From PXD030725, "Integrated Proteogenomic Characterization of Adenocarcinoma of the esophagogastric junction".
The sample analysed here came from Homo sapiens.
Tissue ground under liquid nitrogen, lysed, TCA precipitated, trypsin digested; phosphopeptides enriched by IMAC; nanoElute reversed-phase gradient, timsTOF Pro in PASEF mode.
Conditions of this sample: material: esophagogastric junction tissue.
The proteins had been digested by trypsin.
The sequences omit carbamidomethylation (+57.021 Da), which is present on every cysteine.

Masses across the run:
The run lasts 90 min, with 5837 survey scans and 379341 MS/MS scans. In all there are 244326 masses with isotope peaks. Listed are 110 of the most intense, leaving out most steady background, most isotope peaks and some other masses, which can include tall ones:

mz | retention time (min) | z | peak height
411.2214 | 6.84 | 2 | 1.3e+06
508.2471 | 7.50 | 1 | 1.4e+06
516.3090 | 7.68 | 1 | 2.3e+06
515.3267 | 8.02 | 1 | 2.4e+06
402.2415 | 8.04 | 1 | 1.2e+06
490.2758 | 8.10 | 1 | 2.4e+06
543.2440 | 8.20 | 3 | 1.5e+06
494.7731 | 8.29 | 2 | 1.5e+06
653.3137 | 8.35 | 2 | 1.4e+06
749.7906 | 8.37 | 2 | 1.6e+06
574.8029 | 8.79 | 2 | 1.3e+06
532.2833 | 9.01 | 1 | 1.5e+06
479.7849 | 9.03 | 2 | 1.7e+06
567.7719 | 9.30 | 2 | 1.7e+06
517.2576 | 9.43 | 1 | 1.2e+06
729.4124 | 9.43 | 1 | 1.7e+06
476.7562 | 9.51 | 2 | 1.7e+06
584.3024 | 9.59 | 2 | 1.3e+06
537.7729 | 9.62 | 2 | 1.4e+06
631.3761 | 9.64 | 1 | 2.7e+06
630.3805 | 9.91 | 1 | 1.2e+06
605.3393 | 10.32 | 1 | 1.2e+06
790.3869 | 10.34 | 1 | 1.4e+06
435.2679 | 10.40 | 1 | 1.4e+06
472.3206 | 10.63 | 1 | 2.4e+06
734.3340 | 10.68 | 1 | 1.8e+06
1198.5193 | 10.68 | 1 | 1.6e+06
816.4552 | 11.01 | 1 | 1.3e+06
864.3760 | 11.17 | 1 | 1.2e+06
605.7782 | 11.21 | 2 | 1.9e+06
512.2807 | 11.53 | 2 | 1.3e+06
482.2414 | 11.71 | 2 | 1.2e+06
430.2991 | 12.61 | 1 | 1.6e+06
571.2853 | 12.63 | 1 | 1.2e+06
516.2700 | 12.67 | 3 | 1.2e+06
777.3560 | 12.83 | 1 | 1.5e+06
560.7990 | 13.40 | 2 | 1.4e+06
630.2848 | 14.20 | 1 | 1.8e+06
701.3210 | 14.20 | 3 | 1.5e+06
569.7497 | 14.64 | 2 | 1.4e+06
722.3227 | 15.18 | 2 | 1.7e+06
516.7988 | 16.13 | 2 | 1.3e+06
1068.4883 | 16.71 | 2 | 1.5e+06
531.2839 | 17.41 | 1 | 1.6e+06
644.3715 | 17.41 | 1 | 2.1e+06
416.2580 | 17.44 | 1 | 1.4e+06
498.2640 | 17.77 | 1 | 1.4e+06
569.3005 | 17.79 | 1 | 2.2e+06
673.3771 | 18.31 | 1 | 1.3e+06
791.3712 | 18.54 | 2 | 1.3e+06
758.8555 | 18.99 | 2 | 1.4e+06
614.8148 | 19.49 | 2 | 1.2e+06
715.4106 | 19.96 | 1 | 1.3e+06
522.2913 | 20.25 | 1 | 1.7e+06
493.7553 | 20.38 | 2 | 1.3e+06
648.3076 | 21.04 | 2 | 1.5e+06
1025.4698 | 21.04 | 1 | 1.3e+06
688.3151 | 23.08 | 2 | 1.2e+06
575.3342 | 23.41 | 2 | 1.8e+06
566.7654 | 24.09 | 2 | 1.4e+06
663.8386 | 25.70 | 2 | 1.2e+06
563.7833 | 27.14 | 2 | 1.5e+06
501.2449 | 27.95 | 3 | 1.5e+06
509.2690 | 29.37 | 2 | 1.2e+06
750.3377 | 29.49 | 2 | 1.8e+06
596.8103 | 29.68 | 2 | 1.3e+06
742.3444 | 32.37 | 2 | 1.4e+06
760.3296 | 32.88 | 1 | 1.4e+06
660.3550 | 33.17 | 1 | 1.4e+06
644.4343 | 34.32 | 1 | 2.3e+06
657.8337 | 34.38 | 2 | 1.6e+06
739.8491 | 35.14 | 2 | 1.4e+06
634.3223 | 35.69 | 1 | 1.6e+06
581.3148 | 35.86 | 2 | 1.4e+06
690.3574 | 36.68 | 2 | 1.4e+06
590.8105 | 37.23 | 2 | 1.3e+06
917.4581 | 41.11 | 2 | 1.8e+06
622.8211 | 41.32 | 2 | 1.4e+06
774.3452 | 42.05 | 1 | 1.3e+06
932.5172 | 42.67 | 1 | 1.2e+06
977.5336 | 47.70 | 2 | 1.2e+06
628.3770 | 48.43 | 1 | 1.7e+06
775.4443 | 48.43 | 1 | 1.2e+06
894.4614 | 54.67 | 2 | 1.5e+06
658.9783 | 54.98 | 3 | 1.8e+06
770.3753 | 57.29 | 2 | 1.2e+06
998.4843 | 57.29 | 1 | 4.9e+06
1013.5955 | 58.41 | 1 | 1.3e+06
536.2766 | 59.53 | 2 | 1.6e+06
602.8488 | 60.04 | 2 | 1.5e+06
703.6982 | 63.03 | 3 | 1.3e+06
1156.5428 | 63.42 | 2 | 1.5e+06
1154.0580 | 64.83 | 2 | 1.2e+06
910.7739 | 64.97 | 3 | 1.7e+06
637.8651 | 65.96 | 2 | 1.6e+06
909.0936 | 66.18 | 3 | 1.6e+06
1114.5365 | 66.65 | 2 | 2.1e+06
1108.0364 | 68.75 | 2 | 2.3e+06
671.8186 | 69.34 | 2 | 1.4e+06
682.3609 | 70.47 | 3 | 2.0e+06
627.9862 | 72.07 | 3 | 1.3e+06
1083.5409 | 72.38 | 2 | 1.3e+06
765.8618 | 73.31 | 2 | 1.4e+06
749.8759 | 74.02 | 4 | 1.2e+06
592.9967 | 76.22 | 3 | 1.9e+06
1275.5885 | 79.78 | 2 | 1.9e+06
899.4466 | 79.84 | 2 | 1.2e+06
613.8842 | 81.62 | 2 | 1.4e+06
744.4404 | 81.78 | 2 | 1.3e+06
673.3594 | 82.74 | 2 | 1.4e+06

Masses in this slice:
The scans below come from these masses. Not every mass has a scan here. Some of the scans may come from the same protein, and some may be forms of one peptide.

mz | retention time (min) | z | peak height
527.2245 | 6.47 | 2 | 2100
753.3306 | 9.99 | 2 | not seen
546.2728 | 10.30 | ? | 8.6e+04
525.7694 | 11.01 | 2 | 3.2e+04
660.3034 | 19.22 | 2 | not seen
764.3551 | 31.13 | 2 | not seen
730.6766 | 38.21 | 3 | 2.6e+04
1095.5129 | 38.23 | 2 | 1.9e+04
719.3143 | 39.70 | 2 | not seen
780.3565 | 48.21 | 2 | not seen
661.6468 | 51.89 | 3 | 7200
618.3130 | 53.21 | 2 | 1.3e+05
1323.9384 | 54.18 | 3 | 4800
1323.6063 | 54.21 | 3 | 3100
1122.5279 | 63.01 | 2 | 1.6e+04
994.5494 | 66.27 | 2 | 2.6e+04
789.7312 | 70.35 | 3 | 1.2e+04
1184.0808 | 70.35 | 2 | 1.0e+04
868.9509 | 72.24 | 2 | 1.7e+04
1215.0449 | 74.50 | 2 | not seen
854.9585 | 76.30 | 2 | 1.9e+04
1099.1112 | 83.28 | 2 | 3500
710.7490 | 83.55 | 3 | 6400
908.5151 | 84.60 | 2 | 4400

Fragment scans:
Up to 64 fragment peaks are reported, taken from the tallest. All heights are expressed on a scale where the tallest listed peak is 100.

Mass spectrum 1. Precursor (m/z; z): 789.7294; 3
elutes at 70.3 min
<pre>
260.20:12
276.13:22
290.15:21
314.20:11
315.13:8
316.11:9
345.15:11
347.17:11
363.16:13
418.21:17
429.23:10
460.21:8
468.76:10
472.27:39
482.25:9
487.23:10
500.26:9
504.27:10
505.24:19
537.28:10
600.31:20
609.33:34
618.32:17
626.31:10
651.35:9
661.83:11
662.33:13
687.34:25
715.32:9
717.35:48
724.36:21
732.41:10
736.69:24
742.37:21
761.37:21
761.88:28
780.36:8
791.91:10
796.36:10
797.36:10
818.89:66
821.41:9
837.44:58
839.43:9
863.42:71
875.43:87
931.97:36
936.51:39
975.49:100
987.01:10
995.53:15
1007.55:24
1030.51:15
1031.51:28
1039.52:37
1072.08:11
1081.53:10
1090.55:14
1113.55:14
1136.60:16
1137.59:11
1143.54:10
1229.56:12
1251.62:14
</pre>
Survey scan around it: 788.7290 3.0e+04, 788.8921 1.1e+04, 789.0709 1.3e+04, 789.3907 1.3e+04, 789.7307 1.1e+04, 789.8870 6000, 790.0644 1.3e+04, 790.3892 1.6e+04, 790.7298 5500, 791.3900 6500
Possible identities: {"AAFQSLLDAQADEAVLDHPDLK": "secure, 99%"}
From: COMM domain-containing protein 3 (COMMD3, Q9UBI1)
Marked peaks:
ion	m/z
y2	260.20
y4	472.27
y5	609.33
y6	724.36
y7	837.44
y8	936.51
y8 2+	468.76
y9	1007.55
y10	1136.60
y11	1251.62
y11 2+	626.31
y12 2+	661.83
y14 2+	761.37
y15 2+	818.89
y16 2+	875.43
y17 2+	931.97
y18 2+	975.49
y19 2+	1039.52
y20 3+	742.37
b3	290.15
b4	418.21
b5	505.24
b6	618.32
y13-NH3 2+	717.35
y19-H2O 2+	1030.51
b5-H2O	487.23
b6-H2O	600.31
int. FQ	276.13
int. SLL	314.20
int. DAQ	315.13
int. ADE	316.11
int. AFQ	347.17
int. SLLD	429.23
y12 2+ isotope	662.33
y14 2+ isotope	761.88

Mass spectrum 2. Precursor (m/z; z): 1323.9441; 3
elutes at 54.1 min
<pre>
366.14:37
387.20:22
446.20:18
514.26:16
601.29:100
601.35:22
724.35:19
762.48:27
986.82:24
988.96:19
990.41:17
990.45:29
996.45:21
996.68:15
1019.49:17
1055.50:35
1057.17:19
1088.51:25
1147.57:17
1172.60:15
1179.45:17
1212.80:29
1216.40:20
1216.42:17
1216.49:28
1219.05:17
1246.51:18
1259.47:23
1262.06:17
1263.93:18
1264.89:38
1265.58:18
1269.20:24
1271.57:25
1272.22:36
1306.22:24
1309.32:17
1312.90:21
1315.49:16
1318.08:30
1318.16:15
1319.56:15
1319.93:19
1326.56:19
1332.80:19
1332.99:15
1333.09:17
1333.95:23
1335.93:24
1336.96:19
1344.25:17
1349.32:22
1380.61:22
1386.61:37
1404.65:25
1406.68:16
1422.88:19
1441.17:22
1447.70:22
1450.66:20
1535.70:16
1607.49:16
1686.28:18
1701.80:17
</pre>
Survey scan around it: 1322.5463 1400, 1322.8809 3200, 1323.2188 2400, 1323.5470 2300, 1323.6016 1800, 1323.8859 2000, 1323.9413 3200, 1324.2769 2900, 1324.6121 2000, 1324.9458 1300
Possible identities: unidentified

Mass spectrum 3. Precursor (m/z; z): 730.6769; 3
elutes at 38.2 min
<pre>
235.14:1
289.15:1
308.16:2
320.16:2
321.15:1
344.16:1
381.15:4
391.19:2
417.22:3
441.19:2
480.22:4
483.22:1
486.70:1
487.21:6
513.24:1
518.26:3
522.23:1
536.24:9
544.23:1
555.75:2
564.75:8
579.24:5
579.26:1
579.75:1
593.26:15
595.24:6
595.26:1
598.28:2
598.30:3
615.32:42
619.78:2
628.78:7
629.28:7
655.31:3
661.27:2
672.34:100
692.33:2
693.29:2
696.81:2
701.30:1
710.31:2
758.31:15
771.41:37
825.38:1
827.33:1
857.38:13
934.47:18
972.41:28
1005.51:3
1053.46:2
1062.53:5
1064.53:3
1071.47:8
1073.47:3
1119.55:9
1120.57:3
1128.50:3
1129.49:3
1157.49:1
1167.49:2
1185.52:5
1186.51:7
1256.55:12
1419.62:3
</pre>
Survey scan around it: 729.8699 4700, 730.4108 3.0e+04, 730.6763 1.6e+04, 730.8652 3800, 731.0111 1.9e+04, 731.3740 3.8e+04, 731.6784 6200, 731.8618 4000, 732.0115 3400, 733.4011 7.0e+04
Possible identities: {"NEHVDYVDVGGAYVGPTQNR": "secure, 99%"}
From: Amine oxidase [flavin-containing] A (MAOA, P21397)
Marked peaks:
ion	m/z
y3	417.22
y4	518.26
y5	615.32
y6	672.34
y7	771.41
y8	934.47
y9	1005.51
y10	1062.53
y11	1119.55
b3	381.15
b4	480.22
b5	595.24
b6	758.31
b7	857.38
b8	972.41
b8 2+	486.70
b9	1071.47
b9 2+	536.24
b10	1128.50
b10 2+	564.75
b11	1185.52
b11 2+	593.26
b12	1256.55
b12 2+	628.78
b13	1419.62
b13 2+	710.31
y5-NH3	598.30
y6-NH3	655.31
b9-H2O	1053.46
b10-H2O 2+	555.75
b12-H2O 2+	619.78
b13-H2O 2+	701.30
int. YVG	320.16
int. TQN	344.16
b12 2+ isotope	629.28
b11 isotope	1186.51

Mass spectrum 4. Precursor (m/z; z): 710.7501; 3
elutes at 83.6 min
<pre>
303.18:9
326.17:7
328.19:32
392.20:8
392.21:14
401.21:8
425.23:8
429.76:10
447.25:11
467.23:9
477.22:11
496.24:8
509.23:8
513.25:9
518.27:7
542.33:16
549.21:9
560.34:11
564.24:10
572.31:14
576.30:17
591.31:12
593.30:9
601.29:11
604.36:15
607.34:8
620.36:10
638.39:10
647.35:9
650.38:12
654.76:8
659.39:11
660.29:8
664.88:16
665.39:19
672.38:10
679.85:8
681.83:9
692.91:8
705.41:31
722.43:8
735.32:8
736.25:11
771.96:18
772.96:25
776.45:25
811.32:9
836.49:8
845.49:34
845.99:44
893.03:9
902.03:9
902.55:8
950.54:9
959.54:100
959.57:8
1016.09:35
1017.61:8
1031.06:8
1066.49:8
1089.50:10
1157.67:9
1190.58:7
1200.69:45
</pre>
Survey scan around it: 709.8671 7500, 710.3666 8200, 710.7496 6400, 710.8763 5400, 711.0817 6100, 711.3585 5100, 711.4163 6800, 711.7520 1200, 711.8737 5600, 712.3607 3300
Possible identities: {"VIDLFTIKPLDVATIVSSAK": "secure, 99%"}
From: Transketolase-like protein 1 (TKTL1, P51854)
Marked peaks:
ion	m/z
y4	392.21
y6	604.36
y7	705.41
y8	776.45
y12	1200.69
y13 2+	664.88
y15 2+	771.96
y16 2+	845.49
y17 2+	902.03
y18 2+	959.54
y19 2+	1016.09
b3	328.19
y16-H2O 2+	836.49
y17-H2O 2+	893.03
y18-H2O 2+	950.54
int. PLD	326.17
y13 2+ isotope	665.39
y16 2+ isotope	845.99

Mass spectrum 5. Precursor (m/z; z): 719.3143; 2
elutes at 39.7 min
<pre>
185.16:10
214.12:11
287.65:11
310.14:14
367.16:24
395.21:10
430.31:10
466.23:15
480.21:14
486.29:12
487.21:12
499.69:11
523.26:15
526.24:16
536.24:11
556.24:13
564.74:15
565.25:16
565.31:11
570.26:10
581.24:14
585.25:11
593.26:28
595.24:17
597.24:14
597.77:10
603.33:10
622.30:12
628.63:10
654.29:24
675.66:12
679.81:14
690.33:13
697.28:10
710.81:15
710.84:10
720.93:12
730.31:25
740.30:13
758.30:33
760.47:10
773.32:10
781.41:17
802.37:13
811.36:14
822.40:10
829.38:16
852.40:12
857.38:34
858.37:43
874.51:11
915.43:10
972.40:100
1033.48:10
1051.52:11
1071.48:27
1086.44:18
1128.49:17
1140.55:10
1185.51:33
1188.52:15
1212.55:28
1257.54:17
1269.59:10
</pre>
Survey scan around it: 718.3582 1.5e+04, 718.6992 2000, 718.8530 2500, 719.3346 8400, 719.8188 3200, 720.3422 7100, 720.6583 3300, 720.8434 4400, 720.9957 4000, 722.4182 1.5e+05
Compared with scan 3, this peptide measures about 752.39 Da lighter. The peaks in common include that scan's b7, b8, b9, b9 2+, b10, b10 2+, b11 and b11 2+. Moved by the same mass: scan 3's y10 to 310.14 (y3 here), y11 to 367.16 (y4 here).
Possible identities: {"NEHVDYVDVGGAY": "secure, 99%"}
From: Amine oxidase [flavin-containing] A (MAOA, P21397)
Marked peaks:
ion	m/z
y3	310.14
y4	367.16
y5	466.23
y6	581.24
y11 2+	597.77
b4	480.21
b5	595.24
b6	758.30
b7	857.38
b8	972.40
b9	1071.48
b9 2+	536.24
b10	1128.49
b10 2+	564.74
b11	1185.51
b11 2+	593.26
b6-H2O	740.30
b10-NH3 2+	556.24
a6	730.31
precursor-NH3 2+	710.81
int. VGG	214.12

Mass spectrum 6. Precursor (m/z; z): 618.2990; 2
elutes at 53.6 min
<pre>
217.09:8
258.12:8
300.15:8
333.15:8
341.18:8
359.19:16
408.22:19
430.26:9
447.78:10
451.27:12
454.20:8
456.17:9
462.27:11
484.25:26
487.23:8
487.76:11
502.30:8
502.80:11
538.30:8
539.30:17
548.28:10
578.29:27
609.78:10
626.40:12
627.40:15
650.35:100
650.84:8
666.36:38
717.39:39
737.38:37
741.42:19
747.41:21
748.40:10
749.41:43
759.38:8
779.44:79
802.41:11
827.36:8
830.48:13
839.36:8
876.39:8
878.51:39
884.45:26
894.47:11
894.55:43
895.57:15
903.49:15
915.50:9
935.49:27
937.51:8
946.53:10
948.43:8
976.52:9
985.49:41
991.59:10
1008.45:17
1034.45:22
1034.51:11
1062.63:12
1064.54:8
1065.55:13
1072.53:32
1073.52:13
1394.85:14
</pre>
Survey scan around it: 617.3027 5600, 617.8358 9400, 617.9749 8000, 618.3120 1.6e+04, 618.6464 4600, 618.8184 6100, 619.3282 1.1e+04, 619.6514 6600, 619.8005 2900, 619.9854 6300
Possible identities: {"YSTFSEIFNK": "secure, 99%"}
From: Transketolase-like protein 1 (TKTL1, P51854)
Marked peaks:
ion	m/z
y3	408.22
y5	650.35
y6	737.38
y7	884.45
y8	985.49
y9	1072.53
y8-H2O 2+	484.25
precursor-NH3 2+	609.78

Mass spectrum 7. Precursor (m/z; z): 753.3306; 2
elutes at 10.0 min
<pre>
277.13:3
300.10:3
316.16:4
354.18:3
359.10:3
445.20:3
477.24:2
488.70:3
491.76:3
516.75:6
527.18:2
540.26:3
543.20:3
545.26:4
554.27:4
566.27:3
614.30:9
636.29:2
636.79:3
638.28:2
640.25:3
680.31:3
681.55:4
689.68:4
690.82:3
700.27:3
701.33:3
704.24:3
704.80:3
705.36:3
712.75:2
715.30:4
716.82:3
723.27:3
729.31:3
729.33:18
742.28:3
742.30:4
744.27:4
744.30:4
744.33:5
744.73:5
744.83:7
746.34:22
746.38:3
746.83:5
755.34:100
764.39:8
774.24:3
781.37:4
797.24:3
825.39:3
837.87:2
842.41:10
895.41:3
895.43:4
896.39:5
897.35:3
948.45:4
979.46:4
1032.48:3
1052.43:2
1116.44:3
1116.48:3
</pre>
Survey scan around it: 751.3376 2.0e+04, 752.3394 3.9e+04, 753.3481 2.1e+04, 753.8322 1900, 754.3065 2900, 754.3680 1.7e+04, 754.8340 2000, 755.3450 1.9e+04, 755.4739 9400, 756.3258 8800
Possible identities: {"SEQEHMSISGSSAR": "uncertain, 60%"}
From: Poly(U)-binding-splicing factor PUF60 (PUF60, Q9UHX1), if the peptide is right
Marked peaks:
ion	m/z
y5	477.24
y8	764.39
y9	895.43
y10	1032.48
y10 2+	516.75
b6	742.28
y3-NH3	316.16
y8-H2O	746.38
y12-H2O 2+	636.29
y12-NH3 2+	636.79
precursor-H2O 2+	744.33
precursor-NH3 2+	744.83

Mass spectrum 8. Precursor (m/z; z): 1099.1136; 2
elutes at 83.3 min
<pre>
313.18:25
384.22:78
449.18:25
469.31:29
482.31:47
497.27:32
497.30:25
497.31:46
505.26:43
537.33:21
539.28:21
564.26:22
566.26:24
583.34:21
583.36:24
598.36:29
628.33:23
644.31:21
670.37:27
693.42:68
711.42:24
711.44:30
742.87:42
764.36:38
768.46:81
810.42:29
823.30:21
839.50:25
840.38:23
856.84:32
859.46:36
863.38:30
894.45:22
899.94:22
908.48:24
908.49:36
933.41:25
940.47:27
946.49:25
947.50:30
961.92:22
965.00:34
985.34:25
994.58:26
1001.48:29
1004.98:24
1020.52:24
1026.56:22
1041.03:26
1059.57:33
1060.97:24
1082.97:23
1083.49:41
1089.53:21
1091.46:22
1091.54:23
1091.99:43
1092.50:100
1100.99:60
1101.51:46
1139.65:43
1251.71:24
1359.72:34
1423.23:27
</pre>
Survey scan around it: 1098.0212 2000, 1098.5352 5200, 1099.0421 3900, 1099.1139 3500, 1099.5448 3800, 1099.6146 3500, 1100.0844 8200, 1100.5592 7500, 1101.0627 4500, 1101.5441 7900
Possible identities: {"IVQGVTLGAEGIISEFTPLPR": "secure, 99%"}
From: Mitochondrial outer membrane protein SLC25A46 (SLC25A46, Q96AG3)
Marked peaks:
ion	m/z
y4	482.31
y5	583.36
y7	859.46
y8	946.49
y9	1059.57
b5	497.31
b6	598.36
b7	711.44
b8	768.46
b9	839.50
b13	1251.71
b7-H2O	693.42

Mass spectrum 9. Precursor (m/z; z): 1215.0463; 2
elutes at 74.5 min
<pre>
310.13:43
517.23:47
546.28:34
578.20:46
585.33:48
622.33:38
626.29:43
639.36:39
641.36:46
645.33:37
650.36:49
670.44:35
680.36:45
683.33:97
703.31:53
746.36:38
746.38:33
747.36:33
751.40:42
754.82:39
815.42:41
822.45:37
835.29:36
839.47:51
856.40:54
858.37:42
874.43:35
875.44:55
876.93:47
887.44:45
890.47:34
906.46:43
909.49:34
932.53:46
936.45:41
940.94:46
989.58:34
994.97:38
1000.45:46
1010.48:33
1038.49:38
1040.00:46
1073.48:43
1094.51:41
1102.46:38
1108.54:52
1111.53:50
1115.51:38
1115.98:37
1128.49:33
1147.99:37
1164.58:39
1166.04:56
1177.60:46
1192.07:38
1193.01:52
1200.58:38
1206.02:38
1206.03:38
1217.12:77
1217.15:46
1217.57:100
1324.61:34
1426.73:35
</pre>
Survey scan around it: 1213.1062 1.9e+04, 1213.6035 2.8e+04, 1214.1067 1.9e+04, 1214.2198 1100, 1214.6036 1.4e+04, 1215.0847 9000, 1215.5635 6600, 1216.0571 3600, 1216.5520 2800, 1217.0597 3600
Possible identities: unknown

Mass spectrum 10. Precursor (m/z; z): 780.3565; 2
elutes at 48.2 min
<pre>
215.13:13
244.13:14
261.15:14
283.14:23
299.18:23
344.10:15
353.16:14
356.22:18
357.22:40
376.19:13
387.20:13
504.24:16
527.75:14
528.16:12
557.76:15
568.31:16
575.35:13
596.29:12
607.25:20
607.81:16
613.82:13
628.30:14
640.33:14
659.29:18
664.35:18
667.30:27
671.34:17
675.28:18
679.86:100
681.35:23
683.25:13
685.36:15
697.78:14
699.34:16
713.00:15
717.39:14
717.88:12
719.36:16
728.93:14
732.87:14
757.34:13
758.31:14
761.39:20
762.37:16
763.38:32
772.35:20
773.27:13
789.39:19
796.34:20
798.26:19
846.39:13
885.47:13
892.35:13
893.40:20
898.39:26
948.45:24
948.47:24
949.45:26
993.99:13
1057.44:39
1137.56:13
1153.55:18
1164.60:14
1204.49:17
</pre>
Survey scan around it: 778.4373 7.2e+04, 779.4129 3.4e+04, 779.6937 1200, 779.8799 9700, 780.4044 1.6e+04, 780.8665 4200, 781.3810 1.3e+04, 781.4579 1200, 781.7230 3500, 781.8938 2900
Possible identities: {"IELFCTEYQN[Deamidated]NK": "favoured, 80%", "IELFCTEYQNN[Deamidated]K": "outside chance, 15%"}
Same sequence; the site is what is uncertain.
From: COMM domain-containing protein 3 (COMMD3, Q9UBI1)
Marked peaks, assuming the first:
ion	m/z
y2	261.15
y3	376.19
y4	504.24
y5	667.30
y6	796.34
y8	1057.44
y9	1204.49
y10 2+	659.29
b3	356.22
b7	893.40
y2-NH3	244.13

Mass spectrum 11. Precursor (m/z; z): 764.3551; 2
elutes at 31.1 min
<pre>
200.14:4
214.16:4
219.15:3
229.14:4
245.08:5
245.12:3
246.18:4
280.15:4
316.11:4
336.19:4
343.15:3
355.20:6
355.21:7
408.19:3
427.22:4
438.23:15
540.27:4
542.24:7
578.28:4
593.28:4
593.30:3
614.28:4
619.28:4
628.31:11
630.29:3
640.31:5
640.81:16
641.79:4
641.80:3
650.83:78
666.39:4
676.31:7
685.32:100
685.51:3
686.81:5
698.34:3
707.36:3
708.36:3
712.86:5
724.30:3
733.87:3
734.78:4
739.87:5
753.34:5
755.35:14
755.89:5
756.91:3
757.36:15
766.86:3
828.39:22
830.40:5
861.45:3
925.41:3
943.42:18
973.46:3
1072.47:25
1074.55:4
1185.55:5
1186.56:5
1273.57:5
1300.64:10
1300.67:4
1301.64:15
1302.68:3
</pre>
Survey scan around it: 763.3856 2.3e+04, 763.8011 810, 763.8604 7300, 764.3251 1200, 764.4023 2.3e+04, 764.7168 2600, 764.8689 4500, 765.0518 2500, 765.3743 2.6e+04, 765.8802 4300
Possible identities: {"GTPSIEDAESWHAK": "secure, 99%"}
From: Transketolase-like protein 1 (TKTL1, P51854)
Marked peaks:
ion	m/z
y3	355.21
y5	628.31
y6	757.36
y7	828.39
y8	943.42
y9	1072.47
y10	1185.55
y10 2+	593.28
y12 2+	685.32
y8-H2O	925.41
y12-H2O 2+	676.31
b5-H2O	438.23
b8-H2O	753.34
precursor-H2O 2+	755.35
int. ED	245.08
int. EDA	316.11
int. PSIED	542.24
y10 isotope	1186.56

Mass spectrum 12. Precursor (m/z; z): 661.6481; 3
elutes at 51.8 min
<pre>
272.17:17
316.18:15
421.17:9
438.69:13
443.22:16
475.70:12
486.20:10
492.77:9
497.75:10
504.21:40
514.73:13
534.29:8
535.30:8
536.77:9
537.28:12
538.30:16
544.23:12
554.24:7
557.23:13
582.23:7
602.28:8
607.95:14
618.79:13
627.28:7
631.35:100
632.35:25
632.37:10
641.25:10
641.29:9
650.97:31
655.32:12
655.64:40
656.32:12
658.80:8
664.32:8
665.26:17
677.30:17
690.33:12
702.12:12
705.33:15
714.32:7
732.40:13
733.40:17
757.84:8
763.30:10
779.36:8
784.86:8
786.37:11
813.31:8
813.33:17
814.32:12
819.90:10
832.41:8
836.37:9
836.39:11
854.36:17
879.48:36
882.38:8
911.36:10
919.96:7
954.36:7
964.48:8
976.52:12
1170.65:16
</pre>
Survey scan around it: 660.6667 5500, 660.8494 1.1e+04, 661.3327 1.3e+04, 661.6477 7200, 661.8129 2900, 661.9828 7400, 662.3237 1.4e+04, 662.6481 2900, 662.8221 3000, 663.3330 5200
Possible identities: {"GSEAEAHMPPPFTPYVPR": "probable, 90%"}
From: Mechanosensitive cation channel TMEM63A (TMEM63A, O94886)
Marked peaks:
ion	m/z
y2	272.17
y4	534.29
y5	631.35
y5 2+	316.18
y6	732.40
y7	879.48
y8	976.52
y10	1170.65
y14 2+	819.90
y16 2+	919.96
b8	813.31
b10 2+	504.21
precursor-H2O 3+	655.64
int. PPFT	443.22

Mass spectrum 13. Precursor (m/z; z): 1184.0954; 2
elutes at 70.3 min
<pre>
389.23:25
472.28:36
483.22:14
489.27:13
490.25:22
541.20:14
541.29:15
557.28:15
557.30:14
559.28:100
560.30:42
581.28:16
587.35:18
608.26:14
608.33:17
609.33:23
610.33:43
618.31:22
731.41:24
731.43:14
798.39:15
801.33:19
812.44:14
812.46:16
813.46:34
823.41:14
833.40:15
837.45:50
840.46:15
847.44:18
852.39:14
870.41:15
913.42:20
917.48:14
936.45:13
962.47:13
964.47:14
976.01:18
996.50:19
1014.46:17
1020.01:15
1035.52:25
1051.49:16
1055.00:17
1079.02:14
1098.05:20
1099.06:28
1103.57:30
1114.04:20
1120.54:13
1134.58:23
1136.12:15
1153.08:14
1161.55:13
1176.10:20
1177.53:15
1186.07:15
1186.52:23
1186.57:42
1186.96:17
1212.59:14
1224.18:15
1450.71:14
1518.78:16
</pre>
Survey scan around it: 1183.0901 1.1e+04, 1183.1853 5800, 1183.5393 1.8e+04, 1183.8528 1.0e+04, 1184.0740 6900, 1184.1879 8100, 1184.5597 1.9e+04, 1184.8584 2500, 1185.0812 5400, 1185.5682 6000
The same neutral mass as scan 1, in a different charge state and at about the same time. Recurring here: scan 1's b6, y4, y5 and y7.
Possible identities: {"AAFQSLLDAQADEAVLDHPDLK": "probable, 90%"}
From: COMM domain-containing protein 3 (COMMD3, Q9UBI1)
Marked peaks:
ion	m/z
y4	472.28
y5	609.33
y7	837.45
y13	1450.71
b6	618.31
b7	731.41
b9	917.48

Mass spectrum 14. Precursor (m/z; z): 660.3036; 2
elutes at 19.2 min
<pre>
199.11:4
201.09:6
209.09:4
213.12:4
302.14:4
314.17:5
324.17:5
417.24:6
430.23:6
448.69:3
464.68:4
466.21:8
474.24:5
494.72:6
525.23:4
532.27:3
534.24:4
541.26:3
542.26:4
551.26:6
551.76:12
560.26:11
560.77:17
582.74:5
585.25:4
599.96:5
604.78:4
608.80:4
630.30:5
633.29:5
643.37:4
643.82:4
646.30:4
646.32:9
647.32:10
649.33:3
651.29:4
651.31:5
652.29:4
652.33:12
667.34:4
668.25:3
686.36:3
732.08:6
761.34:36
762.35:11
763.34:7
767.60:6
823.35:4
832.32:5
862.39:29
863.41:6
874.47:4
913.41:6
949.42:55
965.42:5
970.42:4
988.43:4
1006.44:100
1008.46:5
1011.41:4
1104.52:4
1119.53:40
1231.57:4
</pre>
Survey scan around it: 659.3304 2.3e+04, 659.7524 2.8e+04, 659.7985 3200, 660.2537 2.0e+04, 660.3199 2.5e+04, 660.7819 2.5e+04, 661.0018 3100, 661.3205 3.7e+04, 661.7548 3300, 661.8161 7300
Possible identities: {"AELGSTDNDLER": "secure, 99%"}
From: Protein tyrosine phosphatase receptor type C-associated protein (PTPRCAP, Q14761)
Marked peaks:
ion	m/z
y3	417.24
y4	532.27
y5	646.32
y6	761.34
y7	862.39
y8	949.42
y9	1006.44
y10	1119.53
y10 2+	560.26
b2	201.09
b3	314.17
y8-H2O 2+	466.21
y9-H2O	988.43
y9-H2O 2+	494.72
y10-H2O 2+	551.26
y10-NH3 2+	551.76
b6-H2O	541.26
precursor-H2O 2+	651.31

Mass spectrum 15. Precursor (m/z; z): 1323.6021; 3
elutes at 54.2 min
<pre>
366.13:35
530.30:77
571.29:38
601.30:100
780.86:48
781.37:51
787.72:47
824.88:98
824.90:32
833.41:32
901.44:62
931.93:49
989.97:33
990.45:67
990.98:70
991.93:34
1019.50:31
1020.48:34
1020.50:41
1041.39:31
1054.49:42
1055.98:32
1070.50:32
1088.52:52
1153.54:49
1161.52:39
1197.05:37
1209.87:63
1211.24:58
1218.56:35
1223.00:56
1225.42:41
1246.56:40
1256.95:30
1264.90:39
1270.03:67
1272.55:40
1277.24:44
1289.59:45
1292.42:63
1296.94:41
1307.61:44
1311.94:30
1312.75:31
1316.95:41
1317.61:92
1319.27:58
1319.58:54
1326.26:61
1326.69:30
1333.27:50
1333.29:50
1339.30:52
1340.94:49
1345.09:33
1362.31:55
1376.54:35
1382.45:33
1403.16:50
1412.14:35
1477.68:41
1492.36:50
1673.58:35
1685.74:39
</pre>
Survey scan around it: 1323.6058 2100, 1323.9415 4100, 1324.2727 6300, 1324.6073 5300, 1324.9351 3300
Possible identities: {"SPPYGVPTTSTPYEGPTEEPFSSGGGGSVQGQSSEQLNR": "uncertain, 50%", "PSPYGVPTTSTPYEGPTEEPFSSGGGGSVQGQSSEQLNR": "outside chance, 10%"}
The order of two neighbouring residues is in doubt.
From: Mitochondrial outer membrane protein SLC25A46 (SLC25A46, Q96AG3), if the peptide is right
Marked peaks, assuming the first:
ion	m/z
y4	530.30
y7	833.41
y16 2+	780.86
y20 2+	989.97
y21 2+	1054.49
y25 2+	1246.56
b6	601.30
b11	1088.52
b14	1477.68
b8-H2O	781.37
b11-H2O	1070.50
precursor-H2O 3+	1317.61

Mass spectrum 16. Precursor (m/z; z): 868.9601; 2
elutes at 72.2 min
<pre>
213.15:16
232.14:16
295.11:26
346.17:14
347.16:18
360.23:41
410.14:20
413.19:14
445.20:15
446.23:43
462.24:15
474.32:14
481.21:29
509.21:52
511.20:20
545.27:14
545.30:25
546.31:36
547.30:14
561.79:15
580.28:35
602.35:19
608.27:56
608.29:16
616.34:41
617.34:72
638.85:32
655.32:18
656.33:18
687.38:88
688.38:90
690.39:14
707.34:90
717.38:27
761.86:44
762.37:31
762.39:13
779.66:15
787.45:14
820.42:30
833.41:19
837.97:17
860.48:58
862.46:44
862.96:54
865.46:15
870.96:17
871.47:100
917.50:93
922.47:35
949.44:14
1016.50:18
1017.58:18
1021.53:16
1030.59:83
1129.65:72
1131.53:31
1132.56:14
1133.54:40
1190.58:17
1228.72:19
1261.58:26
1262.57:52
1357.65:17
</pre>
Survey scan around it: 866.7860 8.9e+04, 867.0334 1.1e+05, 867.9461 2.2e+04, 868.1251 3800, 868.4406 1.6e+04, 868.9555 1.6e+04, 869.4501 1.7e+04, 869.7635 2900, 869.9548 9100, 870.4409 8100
Possible identities: {"M[Oxidation]FDVVVIGGGISGLSAAK": "probable, 90%"}
From: Amine oxidase [flavin-containing] A (MAOA, P21397)
Marked peaks:
ion	m/z
y6	546.31
y10	860.48
y11	917.50
y12	1030.59
y13	1129.65
y14	1228.72
b2	295.11
b3	410.14
b4	509.21
b5	608.27
b6	707.34
b7	820.42
y7-NH3	616.34
b4-CH4SO	445.20
a4	481.21
a5	580.28

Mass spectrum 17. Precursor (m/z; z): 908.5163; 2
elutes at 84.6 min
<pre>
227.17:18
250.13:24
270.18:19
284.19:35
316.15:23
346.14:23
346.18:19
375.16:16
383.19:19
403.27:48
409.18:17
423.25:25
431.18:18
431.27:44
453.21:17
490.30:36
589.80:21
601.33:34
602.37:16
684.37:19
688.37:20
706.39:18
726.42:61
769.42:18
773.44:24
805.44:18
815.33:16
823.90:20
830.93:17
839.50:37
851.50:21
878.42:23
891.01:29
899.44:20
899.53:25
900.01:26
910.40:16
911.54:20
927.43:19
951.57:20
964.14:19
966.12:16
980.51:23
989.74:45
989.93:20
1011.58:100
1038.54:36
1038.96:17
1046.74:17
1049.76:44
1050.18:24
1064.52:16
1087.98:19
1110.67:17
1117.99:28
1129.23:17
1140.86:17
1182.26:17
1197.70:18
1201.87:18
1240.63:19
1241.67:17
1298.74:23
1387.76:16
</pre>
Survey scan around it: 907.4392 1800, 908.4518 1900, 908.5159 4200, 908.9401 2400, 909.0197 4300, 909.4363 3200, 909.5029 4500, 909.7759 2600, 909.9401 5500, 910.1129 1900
Possible identities: {"IIGFSTSVTALGFVLYK": "secure, 99%"}
From: Amine oxidase [flavin-containing] A (MAOA, P21397)
Marked peaks:
ion	m/z
y3	423.25
y6	726.42
y7	839.50
y9	1011.58
y10	1110.67
y11	1197.70
y12	1298.74
b4	431.27
b7	706.39
b8	805.44
y13-H2O 2+	684.37
b6-H2O	601.33
b7-H2O	688.37
a4	403.27
precursor-NH3 2+	900.01

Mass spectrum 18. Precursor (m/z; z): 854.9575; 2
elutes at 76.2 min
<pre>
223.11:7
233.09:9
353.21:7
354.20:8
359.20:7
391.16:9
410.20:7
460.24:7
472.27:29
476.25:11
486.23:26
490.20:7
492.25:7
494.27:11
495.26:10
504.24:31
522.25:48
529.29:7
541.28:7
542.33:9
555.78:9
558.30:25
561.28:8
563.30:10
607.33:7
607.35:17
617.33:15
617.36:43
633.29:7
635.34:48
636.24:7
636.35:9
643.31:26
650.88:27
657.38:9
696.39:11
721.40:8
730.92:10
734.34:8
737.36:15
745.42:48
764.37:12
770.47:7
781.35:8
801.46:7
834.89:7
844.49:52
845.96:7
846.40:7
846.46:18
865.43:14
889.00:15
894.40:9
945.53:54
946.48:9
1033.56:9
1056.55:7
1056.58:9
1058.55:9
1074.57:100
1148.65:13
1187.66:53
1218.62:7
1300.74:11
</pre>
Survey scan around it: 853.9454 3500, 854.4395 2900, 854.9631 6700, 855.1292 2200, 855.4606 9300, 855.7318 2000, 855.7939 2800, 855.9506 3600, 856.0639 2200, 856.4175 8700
Possible identities: {"YSASLIETVQSEIIR": "secure, 99%"}
From: Mitochondrial outer membrane protein SLC25A46 (SLC25A46, Q96AG3)
Marked peaks:
ion	m/z
y5	617.36
y6	745.42
y7	844.49
y8	945.53
y9	1074.57
y10	1187.66
y11	1300.74
y11 2+	650.88
b5	522.25
b6	635.34
b7	764.37
b8	865.43
y9-H2O	1056.58
y13-NH3 2+	721.40
b2-H2O	233.09
b4-H2O	391.16
b5-H2O	504.24
b6-H2O	617.33
b9-H2O	946.48
a2	223.11
a6	607.35
precursor-H2O 2+	845.96
precursor-NH3 2+	846.46

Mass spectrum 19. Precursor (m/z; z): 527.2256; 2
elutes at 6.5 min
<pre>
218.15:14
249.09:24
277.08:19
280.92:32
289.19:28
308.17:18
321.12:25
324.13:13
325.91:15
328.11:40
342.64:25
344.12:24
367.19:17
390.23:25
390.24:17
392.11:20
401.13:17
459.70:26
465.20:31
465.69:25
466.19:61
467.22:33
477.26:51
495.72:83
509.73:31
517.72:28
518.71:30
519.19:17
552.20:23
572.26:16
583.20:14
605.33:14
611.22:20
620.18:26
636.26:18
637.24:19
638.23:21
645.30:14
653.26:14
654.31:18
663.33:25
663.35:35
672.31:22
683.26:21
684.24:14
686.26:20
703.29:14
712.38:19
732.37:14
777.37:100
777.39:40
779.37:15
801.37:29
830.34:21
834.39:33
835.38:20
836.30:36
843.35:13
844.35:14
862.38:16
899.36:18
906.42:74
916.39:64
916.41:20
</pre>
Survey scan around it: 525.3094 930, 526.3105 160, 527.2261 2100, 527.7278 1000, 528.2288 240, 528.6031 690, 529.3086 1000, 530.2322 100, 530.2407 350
Possible identities: {"M[Oxidation]EN[Deamidated]GQSTAAK": "probable, 90%"}
From: Poly(U)-binding-splicing factor PUF60 (PUF60, Q9UHX1)
Marked peaks:
ion	m/z
y2	218.15
y3	289.19
y4	390.24
y5	477.26
y6	605.33
y8	777.37
y9	906.42
b2	277.08
b3	392.11
b8	836.30
b3-CH4SO	328.11
b9-CH4SO	843.35
a2	249.09
precursor-NH3 2+	518.71
b9-CH4SO isotope	844.35

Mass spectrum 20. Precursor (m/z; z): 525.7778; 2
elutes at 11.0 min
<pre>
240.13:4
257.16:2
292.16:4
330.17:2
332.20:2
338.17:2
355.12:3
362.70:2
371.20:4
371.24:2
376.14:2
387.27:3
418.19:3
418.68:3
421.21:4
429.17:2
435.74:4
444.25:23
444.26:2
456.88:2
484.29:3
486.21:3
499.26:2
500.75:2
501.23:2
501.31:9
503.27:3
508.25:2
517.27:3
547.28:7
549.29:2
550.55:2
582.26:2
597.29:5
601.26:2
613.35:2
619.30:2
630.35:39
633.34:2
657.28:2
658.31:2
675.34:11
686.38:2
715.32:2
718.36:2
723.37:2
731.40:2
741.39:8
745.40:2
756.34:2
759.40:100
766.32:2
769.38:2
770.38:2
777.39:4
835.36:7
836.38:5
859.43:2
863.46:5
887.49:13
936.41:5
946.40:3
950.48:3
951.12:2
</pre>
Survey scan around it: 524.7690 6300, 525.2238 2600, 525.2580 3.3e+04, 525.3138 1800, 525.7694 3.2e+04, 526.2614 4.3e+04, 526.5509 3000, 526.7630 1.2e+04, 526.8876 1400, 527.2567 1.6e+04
Possible identities: {"YKEENLVR": "secure, 99%"}
From: Mechanosensitive cation channel TMEM63A (TMEM63A, O94886)
Marked peaks:
ion	m/z
y3	387.27
y4	501.31
y5	630.35
y6	759.40
y7	887.49
y7 2+	444.25
b2	292.16
b3	421.21
b6	777.39
y2-NH3	257.16
y4-NH3	484.29
y6-H2O	741.39
y6-H2O 2+	371.20
y7-NH3 2+	435.74
b7-NH3	859.43
precursor-NH3 2+	517.27
int. KEEN	501.23

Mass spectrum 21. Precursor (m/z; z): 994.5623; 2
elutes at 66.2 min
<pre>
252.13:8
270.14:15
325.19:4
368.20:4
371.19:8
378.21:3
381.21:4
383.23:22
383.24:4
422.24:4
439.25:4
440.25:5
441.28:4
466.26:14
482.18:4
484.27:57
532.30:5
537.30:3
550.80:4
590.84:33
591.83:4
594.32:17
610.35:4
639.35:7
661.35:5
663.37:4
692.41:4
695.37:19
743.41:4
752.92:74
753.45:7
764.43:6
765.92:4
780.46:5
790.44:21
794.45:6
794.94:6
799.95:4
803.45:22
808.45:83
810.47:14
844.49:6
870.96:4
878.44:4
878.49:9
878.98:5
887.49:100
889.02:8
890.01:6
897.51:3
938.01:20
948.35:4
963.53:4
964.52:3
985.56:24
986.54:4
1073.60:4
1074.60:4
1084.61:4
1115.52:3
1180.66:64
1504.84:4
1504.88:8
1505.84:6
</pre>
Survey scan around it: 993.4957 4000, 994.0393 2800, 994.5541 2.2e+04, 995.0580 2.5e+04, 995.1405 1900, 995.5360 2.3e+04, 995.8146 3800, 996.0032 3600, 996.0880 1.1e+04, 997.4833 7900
Possible identities: {"LTPATPGGLPPAAAVAAAAATAK": "probable, 90%"}
From: Poly(U)-binding-splicing factor PUF60 (PUF60, Q9UHX1)
Marked peaks:
ion	m/z
y6	532.30
y10	844.49
y14	1180.66
y14 2+	590.84
y18	1504.84
y18 2+	752.92
y19 2+	803.45
y21 2+	887.49
y22 2+	938.01
b4	383.23
b5	484.27
b8	695.37
b9	808.45
b12	1073.60
y11-H2O	897.51
y19-H2O 2+	794.45
y19-NH3 2+	794.94
y21-H2O 2+	878.49
y21-NH3 2+	878.98
b5-H2O	466.26
b9-H2O	790.44
a9	780.46
precursor-H2O 2+	985.56
int. PGGL	325.19
int. TPAT	371.19
int. PGGLP	422.24
b12 isotope	1074.60
y18 isotope	1505.84

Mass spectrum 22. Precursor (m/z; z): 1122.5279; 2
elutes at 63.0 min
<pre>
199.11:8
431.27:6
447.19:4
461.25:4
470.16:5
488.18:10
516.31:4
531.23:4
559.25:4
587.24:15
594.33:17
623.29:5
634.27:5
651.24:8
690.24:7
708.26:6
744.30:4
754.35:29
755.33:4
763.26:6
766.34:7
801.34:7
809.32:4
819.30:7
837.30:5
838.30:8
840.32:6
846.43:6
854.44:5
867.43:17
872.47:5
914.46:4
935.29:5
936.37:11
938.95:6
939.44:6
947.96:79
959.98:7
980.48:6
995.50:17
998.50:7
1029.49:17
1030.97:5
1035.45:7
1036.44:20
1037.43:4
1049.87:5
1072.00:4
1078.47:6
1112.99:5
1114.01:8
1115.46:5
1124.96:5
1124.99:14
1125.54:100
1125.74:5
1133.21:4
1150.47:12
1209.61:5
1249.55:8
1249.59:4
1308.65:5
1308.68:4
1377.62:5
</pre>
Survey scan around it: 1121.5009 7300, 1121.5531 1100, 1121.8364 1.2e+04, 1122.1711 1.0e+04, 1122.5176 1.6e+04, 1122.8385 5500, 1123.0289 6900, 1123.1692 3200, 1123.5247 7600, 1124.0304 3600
Possible identities: {"DAYPTCEVVDVQLCYNVAK": "secure, 99%"}
From: Mechanosensitive cation channel TMEM63A (TMEM63A, O94886)
Marked peaks:
ion	m/z
y4	431.27
y5	594.33
y6	754.35
y7	867.43
y8	995.50
y10	1209.61
y11	1308.68
y16 2+	947.96
y17 2+	1029.49
b4	447.19
b6	708.26
b7	837.30
b8	936.37
b9	1035.45
b10	1150.47
b11	1249.55
b12	1377.62
y16-H2O 2+	938.95
y16-NH3 2+	939.44
b6-H2O	690.24
b7-H2O	819.30
precursor-NH3 2+	1114.01
int. PTCE	488.18

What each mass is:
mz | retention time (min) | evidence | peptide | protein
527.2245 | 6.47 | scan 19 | M[Oxidation]EN[Deamidated]GQSTAAK | PUF60
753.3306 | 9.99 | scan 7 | SEQEHMSISGSSAR (uncertain) | PUF60, if the peptide is right
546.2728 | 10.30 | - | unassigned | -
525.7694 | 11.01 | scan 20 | YKEENLVR | TMEM63A
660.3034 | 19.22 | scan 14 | AELGSTDNDLER | PTPRCAP
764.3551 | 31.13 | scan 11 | GTPSIEDAESWHAK | TKTL1
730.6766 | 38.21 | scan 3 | NEHVDYVDVGGAYVGPTQNR | MAOA
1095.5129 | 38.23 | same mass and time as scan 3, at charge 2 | NEHVDYVDVGGAYVGPTQNR | MAOA
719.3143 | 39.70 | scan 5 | NEHVDYVDVGGAY | MAOA
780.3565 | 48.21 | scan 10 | IELFCTEYQN[Deamidated]NK (site uncertain) | COMMD3
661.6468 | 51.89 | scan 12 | GSEAEAHMPPPFTPYVPR | TMEM63A
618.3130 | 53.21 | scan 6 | YSTFSEIFNK | TKTL1
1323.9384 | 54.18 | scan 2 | unassigned | -
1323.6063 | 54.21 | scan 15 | SPPYGVPTTSTPYEGPTEEPFSSGGGGSVQGQSSEQLNR (uncertain) | SLC25A46, if the peptide is right
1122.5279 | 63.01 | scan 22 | DAYPTCEVVDVQLCYNVAK | TMEM63A
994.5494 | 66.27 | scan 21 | LTPATPGGLPPAAAVAAAAATAK | PUF60
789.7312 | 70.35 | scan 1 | AAFQSLLDAQADEAVLDHPDLK | COMMD3
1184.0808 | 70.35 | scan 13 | AAFQSLLDAQADEAVLDHPDLK | COMMD3
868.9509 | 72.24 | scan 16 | M[Oxidation]FDVVVIGGGISGLSAAK | MAOA
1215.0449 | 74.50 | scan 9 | unassigned | -
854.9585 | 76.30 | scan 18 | YSASLIETVQSEIIR | SLC25A46
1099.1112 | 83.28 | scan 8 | IVQGVTLGAEGIISEFTPLPR | SLC25A46
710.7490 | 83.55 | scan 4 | VIDLFTIKPLDVATIVSSAK | TKTL1
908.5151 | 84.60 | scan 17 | IIGFSTSVTALGFVLYK | MAOA

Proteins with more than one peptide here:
- Scans 1, 10 and 13: 2 peptides of COMM domain-containing protein 3 (COMMD3, Q9UBI1). These scans cover residues 31-52 and 97-108 of its 195 residues.
- Scans 3, 5, 16 and 17: 4 peptides of Amine oxidase [flavin-containing] A (MAOA, P21397). These scans cover residues 13-30, 57-76 and 504-520 of its 527 residues.
- Scans 4, 6 and 11: 3 peptides of Transketolase-like protein 1 (TKTL1, P51854). These scans cover residues 221-234, 318-327 and 505-524 of its 596 residues.
- Scans 8 and 18: 2 peptides of Mitochondrial outer membrane protein SLC25A46 (SLC25A46, Q96AG3). These scans cover residues 168-188 and 217-231 of its 418 residues. Scan 15 may belong here too.
- Scans 12, 20 and 22: 3 peptides of Mechanosensitive cation channel TMEM63A (TMEM63A, O94886). These scans cover residues 220-227, 250-268 and 738-755 of its 807 residues.
- Scans 19 and 21: 2 peptides of Poly(U)-binding-splicing factor PUF60 (PUF60, Q9UHX1). These scans cover residues 44-53 and 310-332 of its 559 residues. Scan 7 may belong here too.